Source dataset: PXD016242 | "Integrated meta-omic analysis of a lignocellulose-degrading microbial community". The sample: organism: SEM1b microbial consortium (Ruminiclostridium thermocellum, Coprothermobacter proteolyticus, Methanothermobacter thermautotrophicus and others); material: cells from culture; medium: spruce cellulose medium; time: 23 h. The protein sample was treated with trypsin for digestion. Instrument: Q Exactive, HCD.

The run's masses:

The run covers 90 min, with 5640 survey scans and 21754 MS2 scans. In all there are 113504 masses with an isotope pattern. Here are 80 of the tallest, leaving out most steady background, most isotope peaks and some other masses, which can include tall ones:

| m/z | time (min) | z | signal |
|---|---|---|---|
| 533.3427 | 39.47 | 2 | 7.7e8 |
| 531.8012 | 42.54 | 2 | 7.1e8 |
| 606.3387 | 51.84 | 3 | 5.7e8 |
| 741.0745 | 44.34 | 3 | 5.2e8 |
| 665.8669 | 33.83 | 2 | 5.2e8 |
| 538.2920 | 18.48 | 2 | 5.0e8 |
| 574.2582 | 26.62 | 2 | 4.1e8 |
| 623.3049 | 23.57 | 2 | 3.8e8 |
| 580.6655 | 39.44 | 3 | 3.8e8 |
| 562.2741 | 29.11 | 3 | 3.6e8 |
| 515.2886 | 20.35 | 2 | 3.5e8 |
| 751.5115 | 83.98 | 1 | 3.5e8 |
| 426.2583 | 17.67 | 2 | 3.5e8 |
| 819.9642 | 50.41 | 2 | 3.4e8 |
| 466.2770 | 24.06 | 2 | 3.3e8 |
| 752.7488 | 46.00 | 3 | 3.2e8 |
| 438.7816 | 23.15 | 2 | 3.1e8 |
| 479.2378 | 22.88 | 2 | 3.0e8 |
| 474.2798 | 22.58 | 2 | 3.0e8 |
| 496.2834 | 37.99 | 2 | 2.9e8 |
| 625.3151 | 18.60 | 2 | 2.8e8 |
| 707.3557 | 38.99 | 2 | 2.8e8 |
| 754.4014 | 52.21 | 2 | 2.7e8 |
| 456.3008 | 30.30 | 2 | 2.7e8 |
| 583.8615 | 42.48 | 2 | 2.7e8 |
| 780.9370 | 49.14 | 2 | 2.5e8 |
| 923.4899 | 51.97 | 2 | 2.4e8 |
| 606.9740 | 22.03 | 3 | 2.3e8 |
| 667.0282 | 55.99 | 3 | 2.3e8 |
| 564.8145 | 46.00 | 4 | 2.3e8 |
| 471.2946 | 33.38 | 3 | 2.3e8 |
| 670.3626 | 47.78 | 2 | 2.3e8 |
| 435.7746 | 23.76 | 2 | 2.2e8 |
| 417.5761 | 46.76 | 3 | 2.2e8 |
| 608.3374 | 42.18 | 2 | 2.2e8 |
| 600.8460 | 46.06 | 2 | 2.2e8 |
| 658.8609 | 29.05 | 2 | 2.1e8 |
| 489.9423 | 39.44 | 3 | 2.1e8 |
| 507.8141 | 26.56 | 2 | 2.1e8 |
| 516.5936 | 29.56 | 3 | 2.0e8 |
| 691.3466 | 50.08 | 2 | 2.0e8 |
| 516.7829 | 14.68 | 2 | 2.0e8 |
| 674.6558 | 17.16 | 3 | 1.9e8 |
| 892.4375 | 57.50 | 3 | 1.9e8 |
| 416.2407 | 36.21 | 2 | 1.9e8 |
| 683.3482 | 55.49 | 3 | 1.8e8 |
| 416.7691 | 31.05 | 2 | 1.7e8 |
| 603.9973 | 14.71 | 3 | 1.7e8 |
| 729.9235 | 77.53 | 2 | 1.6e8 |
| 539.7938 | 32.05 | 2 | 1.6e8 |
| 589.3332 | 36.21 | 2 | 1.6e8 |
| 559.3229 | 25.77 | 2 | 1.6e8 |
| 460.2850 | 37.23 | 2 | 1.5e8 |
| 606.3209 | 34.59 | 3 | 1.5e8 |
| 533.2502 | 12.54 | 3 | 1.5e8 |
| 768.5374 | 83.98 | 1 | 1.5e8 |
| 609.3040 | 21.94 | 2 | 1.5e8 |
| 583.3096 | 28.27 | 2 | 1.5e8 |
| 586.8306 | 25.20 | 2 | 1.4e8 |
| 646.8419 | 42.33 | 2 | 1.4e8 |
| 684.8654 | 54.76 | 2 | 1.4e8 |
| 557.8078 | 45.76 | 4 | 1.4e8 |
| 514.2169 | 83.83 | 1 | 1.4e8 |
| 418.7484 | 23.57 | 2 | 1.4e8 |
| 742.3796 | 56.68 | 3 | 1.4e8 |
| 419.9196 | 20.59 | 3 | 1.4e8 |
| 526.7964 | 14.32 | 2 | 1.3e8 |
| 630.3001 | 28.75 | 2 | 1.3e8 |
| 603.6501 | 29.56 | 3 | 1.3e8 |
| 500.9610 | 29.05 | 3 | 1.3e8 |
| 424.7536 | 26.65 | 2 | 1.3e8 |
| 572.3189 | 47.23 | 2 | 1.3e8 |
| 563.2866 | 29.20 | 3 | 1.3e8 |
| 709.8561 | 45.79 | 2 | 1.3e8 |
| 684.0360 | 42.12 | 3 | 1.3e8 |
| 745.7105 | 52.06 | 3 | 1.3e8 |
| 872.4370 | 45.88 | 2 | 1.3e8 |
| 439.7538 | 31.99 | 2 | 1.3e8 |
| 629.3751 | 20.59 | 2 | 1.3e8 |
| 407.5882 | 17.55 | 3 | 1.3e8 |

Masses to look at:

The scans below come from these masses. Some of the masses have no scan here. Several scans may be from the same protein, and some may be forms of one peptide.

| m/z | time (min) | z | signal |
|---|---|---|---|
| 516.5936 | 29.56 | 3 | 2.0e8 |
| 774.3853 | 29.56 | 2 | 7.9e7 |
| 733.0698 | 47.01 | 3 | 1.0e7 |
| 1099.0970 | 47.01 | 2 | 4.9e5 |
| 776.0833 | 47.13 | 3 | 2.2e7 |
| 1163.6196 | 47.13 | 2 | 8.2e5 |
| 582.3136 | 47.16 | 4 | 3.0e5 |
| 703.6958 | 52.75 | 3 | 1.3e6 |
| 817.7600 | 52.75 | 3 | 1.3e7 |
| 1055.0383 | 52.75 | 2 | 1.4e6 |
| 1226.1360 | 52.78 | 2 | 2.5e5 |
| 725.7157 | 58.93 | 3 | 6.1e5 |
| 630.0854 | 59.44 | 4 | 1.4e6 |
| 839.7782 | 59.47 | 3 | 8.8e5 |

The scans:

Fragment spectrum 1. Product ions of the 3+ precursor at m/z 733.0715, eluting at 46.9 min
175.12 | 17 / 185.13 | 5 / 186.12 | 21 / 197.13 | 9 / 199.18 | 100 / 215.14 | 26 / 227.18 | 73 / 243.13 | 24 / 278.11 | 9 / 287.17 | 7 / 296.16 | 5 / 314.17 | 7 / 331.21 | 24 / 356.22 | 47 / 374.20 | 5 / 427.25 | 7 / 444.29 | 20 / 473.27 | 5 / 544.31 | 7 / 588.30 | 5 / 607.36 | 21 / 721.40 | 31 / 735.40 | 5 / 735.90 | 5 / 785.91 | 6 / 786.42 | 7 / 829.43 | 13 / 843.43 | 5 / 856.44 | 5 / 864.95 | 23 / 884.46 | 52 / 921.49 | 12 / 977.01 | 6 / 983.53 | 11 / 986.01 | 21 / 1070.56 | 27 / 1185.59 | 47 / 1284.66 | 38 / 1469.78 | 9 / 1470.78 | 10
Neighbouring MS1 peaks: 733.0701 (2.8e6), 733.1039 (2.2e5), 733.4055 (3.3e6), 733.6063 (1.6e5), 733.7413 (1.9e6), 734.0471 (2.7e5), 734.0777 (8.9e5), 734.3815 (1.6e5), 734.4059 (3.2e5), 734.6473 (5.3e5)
Proposed peptides:
  LLEIASTGKVDSVYNYLGVR - very strong, 99%
Fragment matches: y1 175.12, internal IA 185.13, internal GK 186.12, a2 199.18, internal LE-CO 215.14, b2 227.18, internal LE 243.13, internal YN 278.11, internal TGK 287.17, internal EIA-H2O 296.16, internal EIA 314.17, y3 331.21, b3 356.22, internal STGK 374.20, internal LEIA 427.25, y4 444.29, y5 607.36, y6 721.40, y13²⁺ 735.40, y13²⁺ isotope 735.90, y14²⁺ 785.91, y14²⁺ isotope 786.42, y15²⁺ 829.43, y16-NH3²⁺ 856.44, y16²⁺ 864.95, y7 884.46, y17²⁺ 921.49, y18-H2O²⁺ 977.01, y8 983.53, y18²⁺ 986.01, y9 1070.56, y10 1185.59, y11 1284.66, y13 1469.78, y13 isotope 1470.78

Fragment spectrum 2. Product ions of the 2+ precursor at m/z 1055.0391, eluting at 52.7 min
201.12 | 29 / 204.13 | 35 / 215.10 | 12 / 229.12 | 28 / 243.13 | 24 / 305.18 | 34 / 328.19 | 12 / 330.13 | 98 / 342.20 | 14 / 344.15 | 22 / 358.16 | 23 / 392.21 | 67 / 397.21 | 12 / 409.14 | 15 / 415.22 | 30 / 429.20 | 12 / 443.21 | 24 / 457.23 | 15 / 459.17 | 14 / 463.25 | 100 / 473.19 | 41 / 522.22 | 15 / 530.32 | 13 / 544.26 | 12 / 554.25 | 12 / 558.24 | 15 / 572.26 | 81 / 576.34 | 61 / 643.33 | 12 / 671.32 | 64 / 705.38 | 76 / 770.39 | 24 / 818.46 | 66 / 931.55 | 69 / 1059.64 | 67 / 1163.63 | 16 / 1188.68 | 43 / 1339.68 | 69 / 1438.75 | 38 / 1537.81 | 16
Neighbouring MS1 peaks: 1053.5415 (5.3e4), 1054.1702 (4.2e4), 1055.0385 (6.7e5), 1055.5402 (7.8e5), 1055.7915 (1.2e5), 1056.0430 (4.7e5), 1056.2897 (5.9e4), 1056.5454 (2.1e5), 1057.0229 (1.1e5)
Proposed peptides:
  VDDIEVVC[+47.9847]EKLLEIASTGK - strong, 90%
Fragment matches: internal DI-CO 201.12, y2 204.13, b2 215.10, internal DI 229.12, internal IE 243.13, y3 305.18, internal EVV 328.19, b3 330.13, internal IEV 342.20, internal DDI 344.15, internal DIE 358.16, y4 392.21, internal C[+47.9847]EK 409.14, a4 415.22, b4 443.21, internal DIEV 457.23, y5 463.25, internal DDIE 473.19, internal C[+47.9847]EKL 522.22, y10²⁺ 530.32, a5 544.26, b5-H2O 554.25, b5 572.26, y6 576.34, a6 643.33, b6 671.32, y7 705.38, b7 770.39, y8 818.46, y9 931.55, y10 1059.64, y11 1188.68, y12 1339.68, y13 1438.75, y14 1537.81

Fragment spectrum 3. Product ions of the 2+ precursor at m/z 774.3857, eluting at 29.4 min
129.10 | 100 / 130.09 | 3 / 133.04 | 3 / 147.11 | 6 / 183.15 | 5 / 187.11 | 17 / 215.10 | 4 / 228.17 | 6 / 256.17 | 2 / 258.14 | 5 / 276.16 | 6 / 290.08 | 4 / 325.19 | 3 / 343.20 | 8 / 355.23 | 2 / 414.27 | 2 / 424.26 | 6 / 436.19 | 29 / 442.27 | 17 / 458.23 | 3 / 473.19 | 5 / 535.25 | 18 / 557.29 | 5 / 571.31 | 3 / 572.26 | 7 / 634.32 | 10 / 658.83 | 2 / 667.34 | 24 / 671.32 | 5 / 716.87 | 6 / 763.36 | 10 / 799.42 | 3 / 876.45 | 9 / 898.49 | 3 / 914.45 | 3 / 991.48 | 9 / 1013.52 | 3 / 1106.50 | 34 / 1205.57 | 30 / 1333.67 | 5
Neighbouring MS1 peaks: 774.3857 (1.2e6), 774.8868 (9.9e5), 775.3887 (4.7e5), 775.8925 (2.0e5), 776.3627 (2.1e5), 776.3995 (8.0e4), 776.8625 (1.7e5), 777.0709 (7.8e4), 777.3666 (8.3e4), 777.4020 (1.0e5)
Proposed peptides:
  DVKVDDIEVVC[+57.0215]EK - very strong, 99%
Fragment matches: y1-H2O 129.10, y1-NH3 130.09, Imm-C(cam) 133.04, y1 147.11, a2 187.11, b2 215.10, internal VK 228.17, y2-H2O 258.14, y2 276.16, internal C[+57.0215]E 290.08, b3-H2O 325.19, b3 343.20, a4 414.27, b4-H2O 424.26, y3 436.19, b4 442.27, internal KVDD 458.23, internal DDIE 473.19, y4 535.25, b5 557.29, y5 634.32, y11-NH3²⁺ 658.83, y11²⁺ 667.34, y12²⁺ 716.87, y6 763.36, y7 876.45, b8 914.45, y8 991.48, b9 1013.52, y9 1106.50, y10 1205.57, y11 1333.67

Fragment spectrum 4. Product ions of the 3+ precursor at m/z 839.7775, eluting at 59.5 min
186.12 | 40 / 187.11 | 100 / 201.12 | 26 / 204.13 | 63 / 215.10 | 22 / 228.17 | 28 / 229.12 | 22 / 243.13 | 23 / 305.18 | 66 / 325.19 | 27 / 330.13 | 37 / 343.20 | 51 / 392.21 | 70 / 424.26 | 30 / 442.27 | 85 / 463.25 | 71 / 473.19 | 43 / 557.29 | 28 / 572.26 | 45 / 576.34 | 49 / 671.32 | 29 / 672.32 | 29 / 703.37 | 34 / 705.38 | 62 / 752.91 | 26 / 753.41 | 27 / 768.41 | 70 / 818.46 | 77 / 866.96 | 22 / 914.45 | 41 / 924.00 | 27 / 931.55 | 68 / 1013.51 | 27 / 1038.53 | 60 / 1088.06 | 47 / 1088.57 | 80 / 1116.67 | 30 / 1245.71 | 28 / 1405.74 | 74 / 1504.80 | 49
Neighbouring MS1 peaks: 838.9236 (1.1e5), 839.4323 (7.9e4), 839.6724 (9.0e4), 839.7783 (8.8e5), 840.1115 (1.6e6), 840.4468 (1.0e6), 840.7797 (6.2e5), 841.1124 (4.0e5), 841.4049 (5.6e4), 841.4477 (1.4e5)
Relative to scan 3, this peptide measures about 969.55 Da heavier. Shared peaks include scan 3's b2, b3, b4, b5, b8 and b9. Moved by the same mass: scan 3's y1 to 1116.67 (y10 here), y2 to 1245.71 (y11 here), y3 to 1405.74 (y12 here), y4 to 1504.80 (y13 here).
Proposed peptides:
  DVKVDDIEVVC[+57.0215]EK[+57.0215]LLEIASTGK - strong, 90%
Fragment matches: y2-H2O 186.12, a2 187.11, internal DI-CO 201.12, y2 204.13, b2 215.10, internal VK 228.17, internal DI 229.12, internal IE 243.13, y3 305.18, b3-H2O 325.19, internal VDD 330.13, b3 343.20, y4 392.21, b4-H2O 424.26, b4 442.27, y5 463.25, internal DDIE 473.19, b5 557.29, y6 576.34, b6 672.32, y12²⁺ 703.37, y7 705.38, y13²⁺ 752.91, y13²⁺ isotope 753.41, y20³⁺ 768.41, y8 818.46, y15²⁺ 866.96, b8 914.45, y9 931.55, b9 1013.51, y18²⁺ 1038.53, y19²⁺ 1088.06, y19²⁺ isotope 1088.57, y10 1116.67, y11 1245.71, y12 1405.74, y13 1504.80

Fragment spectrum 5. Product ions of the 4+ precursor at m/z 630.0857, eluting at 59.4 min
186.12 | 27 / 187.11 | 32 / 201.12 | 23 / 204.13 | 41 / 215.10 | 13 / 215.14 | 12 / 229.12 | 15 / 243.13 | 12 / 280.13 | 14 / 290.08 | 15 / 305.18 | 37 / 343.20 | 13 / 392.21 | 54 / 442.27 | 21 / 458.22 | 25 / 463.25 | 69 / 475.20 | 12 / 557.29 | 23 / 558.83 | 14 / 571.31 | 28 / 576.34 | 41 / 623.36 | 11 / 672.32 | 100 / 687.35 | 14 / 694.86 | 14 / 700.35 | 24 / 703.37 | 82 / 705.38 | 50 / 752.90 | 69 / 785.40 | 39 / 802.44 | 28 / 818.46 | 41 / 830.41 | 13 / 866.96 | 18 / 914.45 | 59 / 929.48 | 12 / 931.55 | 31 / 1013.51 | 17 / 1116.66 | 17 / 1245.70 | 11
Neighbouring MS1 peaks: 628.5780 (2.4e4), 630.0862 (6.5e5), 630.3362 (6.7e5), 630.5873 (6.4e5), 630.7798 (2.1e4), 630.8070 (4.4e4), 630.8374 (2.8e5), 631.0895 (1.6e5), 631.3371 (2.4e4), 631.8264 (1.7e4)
Same neutral mass as scan 4, in a different charge state and at about the same time. Shared peaks include scan 4's y7, y8, y9, y10, y11, y12²⁺, y13²⁺ and y15²⁺.
Proposed peptides:
  DVKVDDIEVVC[+57.0215]EK[+57.0215]LLEIASTGK - strong, 90%
Fragment matches: y2-H2O 186.12, a2 187.11, internal DI-CO 201.12, y2 204.13, b2 215.10, internal IE-CO 215.14, internal DI 229.12, internal IE 243.13, internal C[+57.0215]E 290.08, y3 305.18, b3 343.20, y4 392.21, b4 442.27, internal KVDD 458.22, y5 463.25, internal C[+57.0215]EK[+57.0215] 475.20, b5 557.29, y10²⁺ 558.83, y6 576.34, y11²⁺ 623.36, b6 672.32, y12-NH3²⁺ 694.86, y12²⁺ 703.37, y7 705.38, y13²⁺ 752.90, b7 785.40, y14²⁺ 802.44, y8 818.46, y15²⁺ 866.96, b8 914.45, y9 931.55, b9 1013.51, y10 1116.66, y11 1245.70

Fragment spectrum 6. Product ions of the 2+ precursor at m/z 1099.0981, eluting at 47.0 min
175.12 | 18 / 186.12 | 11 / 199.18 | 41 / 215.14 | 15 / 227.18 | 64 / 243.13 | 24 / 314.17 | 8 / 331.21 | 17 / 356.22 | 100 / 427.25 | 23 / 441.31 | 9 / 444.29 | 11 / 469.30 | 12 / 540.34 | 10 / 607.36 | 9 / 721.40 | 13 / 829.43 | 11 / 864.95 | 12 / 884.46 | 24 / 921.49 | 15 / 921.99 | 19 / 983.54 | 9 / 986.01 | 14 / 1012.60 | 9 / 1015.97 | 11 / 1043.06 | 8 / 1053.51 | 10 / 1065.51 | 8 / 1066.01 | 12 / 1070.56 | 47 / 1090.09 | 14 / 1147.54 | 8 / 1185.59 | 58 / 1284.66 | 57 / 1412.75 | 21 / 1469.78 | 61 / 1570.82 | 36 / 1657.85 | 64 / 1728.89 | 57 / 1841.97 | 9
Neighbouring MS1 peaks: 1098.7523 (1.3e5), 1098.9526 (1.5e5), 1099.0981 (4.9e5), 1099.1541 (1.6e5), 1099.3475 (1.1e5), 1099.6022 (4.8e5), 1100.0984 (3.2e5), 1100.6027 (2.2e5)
Same neutral mass as scan 1, in a different charge state and at about the same time. Recurring here: scan 1's y9, y10, y11, y13, y15²⁺, y16²⁺, y17²⁺ and y18²⁺.
Proposed peptides:
  LLEIASTGKVDSVYNYLGVR - very strong, 99%
Fragment matches: y1 175.12, internal GK 186.12, a2 199.18, internal LE-CO 215.14, b2 227.18, internal LE 243.13, internal EIA 314.17, y3 331.21, b3 356.22, internal LEIA 427.25, a4 441.31, y4 444.29, b4 469.30, b5 540.34, y5 607.36, y6 721.40, y15²⁺ 829.43, y16²⁺ 864.95, y7 884.46, y17²⁺ 921.49, y17²⁺ isotope 921.99, y8 983.54, y18²⁺ 986.01, b10 1012.60, y9 1070.56, precursor-H2O²⁺ 1090.09, y10 1185.59, y11 1284.66, y12 1412.75, y13 1469.78, y14 1570.82, y15 1657.85, y16 1728.89, y17 1841.97

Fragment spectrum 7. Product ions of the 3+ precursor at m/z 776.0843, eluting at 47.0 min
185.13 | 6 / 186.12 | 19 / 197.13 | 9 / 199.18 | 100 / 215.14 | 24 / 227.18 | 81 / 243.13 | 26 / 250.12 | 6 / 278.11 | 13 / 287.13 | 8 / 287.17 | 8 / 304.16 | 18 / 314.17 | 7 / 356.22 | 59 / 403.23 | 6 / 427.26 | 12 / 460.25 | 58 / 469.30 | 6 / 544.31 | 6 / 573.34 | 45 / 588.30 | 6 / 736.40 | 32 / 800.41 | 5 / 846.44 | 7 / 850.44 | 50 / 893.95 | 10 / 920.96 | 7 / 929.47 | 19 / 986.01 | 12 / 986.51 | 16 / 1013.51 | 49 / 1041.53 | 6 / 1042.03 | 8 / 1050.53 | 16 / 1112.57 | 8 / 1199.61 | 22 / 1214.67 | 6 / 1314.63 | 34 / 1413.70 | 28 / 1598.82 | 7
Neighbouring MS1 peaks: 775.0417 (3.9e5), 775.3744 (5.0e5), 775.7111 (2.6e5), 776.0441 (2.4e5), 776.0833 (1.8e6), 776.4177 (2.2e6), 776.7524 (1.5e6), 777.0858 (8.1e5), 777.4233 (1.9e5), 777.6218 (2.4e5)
Compared with scan 1, the neutral mass is about 129.04 Da heavier. Shared peaks include that scan's b2 and b3. Moved by the same mass: that scan's y1 to 304.16 (y2 here), y3 to 460.25 (y4 here), y4 to 573.34 (y5 here), y5 to 736.40 (y6 here), y6 to 850.44 (y7 here).
Proposed peptides:
  LLEIASTGKVDSVYNYLGVRE - very strong, 99%
Fragment matches: internal IA 185.13, internal GK 186.12, a2 199.18, internal LE-CO 215.14, b2 227.18, internal LE 243.13, internal YN-CO 250.12, internal YN 278.11, y2-NH3 287.13, y5²⁺ 287.17, y2 304.16, internal EIA 314.17, b3 356.22, y3 403.23, internal LEIA 427.26, y4 460.25, b4 469.30, y5 573.34, y6 736.40, y7 850.44, y16²⁺ 893.95, y17-NH3²⁺ 920.96, y17²⁺ 929.47, y18²⁺ 986.01, y18²⁺ isotope 986.51, y8 1013.51, y19-H2O²⁺ 1041.53, y19-NH3²⁺ 1042.03, y19²⁺ 1050.53, y9 1112.57, y10 1199.61, b12 1214.67, y11 1314.63, y12 1413.70, y14 1598.82

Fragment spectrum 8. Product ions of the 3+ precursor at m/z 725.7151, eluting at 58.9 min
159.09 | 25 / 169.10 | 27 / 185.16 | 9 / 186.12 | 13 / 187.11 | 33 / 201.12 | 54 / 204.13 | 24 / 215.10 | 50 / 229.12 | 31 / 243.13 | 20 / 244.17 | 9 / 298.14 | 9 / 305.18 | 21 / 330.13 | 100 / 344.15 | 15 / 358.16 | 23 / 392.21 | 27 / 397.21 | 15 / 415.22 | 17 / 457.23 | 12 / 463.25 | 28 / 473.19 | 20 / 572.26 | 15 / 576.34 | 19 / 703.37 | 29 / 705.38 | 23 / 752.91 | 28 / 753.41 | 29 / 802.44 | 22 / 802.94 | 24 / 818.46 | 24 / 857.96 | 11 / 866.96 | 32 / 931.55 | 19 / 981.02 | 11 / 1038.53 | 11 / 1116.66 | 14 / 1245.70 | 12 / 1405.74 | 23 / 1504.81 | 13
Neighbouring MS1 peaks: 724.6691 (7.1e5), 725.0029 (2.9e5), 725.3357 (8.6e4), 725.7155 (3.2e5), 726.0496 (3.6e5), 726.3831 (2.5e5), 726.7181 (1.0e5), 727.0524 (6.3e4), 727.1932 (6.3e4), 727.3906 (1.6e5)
Compared with scan 2, this peptide measures about 66.06 Da heavier. The peaks in common include that scan's y2, y3, y4, y5, y6, y7, y8 and y9. Moved by the same mass: that scan's y12 to 1405.74, y13 to 1504.81.
Proposed peptides:
  VDDIEVVC[+57.0215]EK[+57.0215]LLEIASTGK - strong, 90%
Fragment matches: y2-H2O 186.12, a2 187.11, internal DI-CO 201.12, y2 204.13, b2 215.10, internal DI 229.12, internal IE 243.13, y3 305.18, b3 330.13, internal DDI 344.15, internal DIE 358.16, y4 392.21, internal DIEV 457.23, y5 463.25, internal DDIE 473.19, b5 572.26, y6 576.34, y12²⁺ 703.37, y7 705.38, y13²⁺ 752.91, y13²⁺ isotope 753.41, y14²⁺ 802.44, y14²⁺ isotope 802.94, y8 818.46, y15-H2O²⁺ 857.96, y15²⁺ 866.96, y9 931.55, y17²⁺ 981.02, y18²⁺ 1038.53, y10 1116.66, y11 1245.70, y12 1405.74, y13 1504.81

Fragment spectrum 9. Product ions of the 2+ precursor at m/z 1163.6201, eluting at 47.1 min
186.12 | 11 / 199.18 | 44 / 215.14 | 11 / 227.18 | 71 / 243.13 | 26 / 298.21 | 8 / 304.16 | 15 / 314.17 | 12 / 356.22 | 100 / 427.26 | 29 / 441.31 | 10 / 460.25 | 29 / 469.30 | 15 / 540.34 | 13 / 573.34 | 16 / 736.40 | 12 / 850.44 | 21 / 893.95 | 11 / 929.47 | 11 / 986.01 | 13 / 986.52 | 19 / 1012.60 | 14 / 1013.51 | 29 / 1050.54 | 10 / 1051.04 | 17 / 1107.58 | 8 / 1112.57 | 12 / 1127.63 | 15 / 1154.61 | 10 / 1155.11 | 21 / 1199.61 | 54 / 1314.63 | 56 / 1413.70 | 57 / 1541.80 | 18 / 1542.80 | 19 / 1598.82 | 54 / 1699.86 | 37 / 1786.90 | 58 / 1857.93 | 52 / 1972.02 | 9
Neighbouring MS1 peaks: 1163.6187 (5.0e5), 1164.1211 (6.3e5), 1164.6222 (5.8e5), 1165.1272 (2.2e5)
Same neutral mass as scan 7, at another charge and at about the same time. Recurring here: that scan's y10, y11, y12, y14, y16²⁺, y17²⁺, y18²⁺ and y19²⁺.
Proposed peptides:
  LLEIASTGKVDSVYNYLGVRE - very strong, 99%
Fragment matches: internal GK 186.12, a2 199.18, internal LE-CO 215.14, b2 227.18, internal LE 243.13, y2 304.16, internal EIA 314.17, b3 356.22, internal LEIA 427.26, a4 441.31, y4 460.25, b4 469.30, b5 540.34, y5 573.34, y6 736.40, y7 850.44, y16²⁺ 893.95, y17²⁺ 929.47, y18²⁺ 986.01, y18²⁺ isotope 986.52, b10 1012.60, y8 1013.51, y19²⁺ 1050.54, y19²⁺ isotope 1051.04, y9 1112.57, b11 1127.63, precursor-H2O²⁺ 1154.61, precursor-NH3²⁺ 1155.11, y10 1199.61, y11 1314.63, y12 1413.70, y13 1541.80, y13 isotope 1542.80, y14 1598.82, y15 1699.86, y16 1786.90, y17 1857.93

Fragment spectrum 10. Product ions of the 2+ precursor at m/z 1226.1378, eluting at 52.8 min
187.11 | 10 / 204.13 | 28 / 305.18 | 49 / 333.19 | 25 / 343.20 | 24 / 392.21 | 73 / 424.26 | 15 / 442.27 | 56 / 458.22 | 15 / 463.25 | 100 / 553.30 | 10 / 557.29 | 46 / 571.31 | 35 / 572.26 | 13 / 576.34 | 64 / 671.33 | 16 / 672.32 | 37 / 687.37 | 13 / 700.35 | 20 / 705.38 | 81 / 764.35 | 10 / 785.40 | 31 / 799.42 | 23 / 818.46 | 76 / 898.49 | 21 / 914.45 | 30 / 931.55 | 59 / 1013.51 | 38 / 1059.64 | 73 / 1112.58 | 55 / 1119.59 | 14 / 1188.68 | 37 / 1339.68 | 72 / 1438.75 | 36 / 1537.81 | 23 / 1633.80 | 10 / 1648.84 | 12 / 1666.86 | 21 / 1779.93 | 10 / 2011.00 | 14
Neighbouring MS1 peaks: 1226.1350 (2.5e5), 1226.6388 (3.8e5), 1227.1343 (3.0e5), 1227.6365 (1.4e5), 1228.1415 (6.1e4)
Compared with scan 4, this peptide measures about 66.05 Da lighter. Recurring here: scan 4's y2, y3, y4, y5, y6, y7, y8 and y9. Shifted by that mass: scan 4's y12 to 1339.68, y13 to 1438.75.
Proposed peptides:
  DVKVDDIEVVC[+47.9847]EKLLEIASTGK - strong, 90%
Fragment matches: a2 187.11, y2 204.13, y3 305.18, b3 343.20, y4 392.21, b4-H2O 424.26, b4 442.27, internal KVDD 458.22, y5 463.25, b5 557.29, y6 576.34, b6 672.32, y7-H2O 687.37, y7 705.38, b7 785.40, y8 818.46, b8 914.45, y9 931.55, b9 1013.51, y10 1059.64, b10 1112.58, y11 1188.68, y12 1339.68, y13 1438.75, y14 1537.81, b14 1633.80, y15-H2O 1648.84, y15 1666.86, y16 1779.93

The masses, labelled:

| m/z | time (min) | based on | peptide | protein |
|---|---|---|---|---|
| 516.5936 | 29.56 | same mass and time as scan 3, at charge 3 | DVKVDDIEVVC[+57.0215]EK | Pyruvate flavodoxin/ferredoxin oxidoreductase domain protein (A3DI15) |
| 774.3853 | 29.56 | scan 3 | DVKVDDIEVVC[+57.0215]EK | Pyruvate flavodoxin/ferredoxin oxidoreductase domain protein (A3DI15) |
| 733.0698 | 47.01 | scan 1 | LLEIASTGKVDSVYNYLGVR | Pyruvate flavodoxin/ferredoxin oxidoreductase domain protein (A3DI15) |
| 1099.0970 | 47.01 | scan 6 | LLEIASTGKVDSVYNYLGVR | Pyruvate flavodoxin/ferredoxin oxidoreductase domain protein (A3DI15) |
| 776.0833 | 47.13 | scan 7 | LLEIASTGKVDSVYNYLGVRE | Pyruvate flavodoxin/ferredoxin oxidoreductase domain protein (A3DI15) |
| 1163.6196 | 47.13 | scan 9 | LLEIASTGKVDSVYNYLGVRE | Pyruvate flavodoxin/ferredoxin oxidoreductase domain protein (A3DI15) |
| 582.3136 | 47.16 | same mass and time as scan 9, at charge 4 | LLEIASTGKVDSVYNYLGVRE | Pyruvate flavodoxin/ferredoxin oxidoreductase domain protein (A3DI15) |
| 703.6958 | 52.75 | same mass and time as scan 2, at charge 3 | VDDIEVVC[+47.9847]EKLLEIASTGK | Pyruvate flavodoxin/ferredoxin oxidoreductase domain protein (A3DI15) |
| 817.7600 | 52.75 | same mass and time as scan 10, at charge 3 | DVKVDDIEVVC[+47.9847]EKLLEIASTGK | Pyruvate flavodoxin/ferredoxin oxidoreductase domain protein (A3DI15) |
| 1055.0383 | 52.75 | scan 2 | VDDIEVVC[+47.9847]EKLLEIASTGK | Pyruvate flavodoxin/ferredoxin oxidoreductase domain protein (A3DI15) |
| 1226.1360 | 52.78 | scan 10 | DVKVDDIEVVC[+47.9847]EKLLEIASTGK | Pyruvate flavodoxin/ferredoxin oxidoreductase domain protein (A3DI15) |
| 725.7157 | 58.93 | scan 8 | VDDIEVVC[+57.0215]EK[+57.0215]LLEIASTGK | Pyruvate flavodoxin/ferredoxin oxidoreductase domain protein (A3DI15) |
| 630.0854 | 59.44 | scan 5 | DVKVDDIEVVC[+57.0215]EK[+57.0215]LLEIASTGK | Pyruvate flavodoxin/ferredoxin oxidoreductase domain protein (A3DI15) |
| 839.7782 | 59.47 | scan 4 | DVKVDDIEVVC[+57.0215]EK[+57.0215]LLEIASTGK | Pyruvate flavodoxin/ferredoxin oxidoreductase domain protein (A3DI15) |

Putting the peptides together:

- Scans 1, 2, 3, 4, 5, 6, 7, 8, 9 and 10: 5 peptides of Pyruvate flavodoxin/ferredoxin oxidoreductase domain protein (Cthe_2392, A3DI15, Acetivibrio thermocellus). These scans cover residues 361-394 of its 394 residues.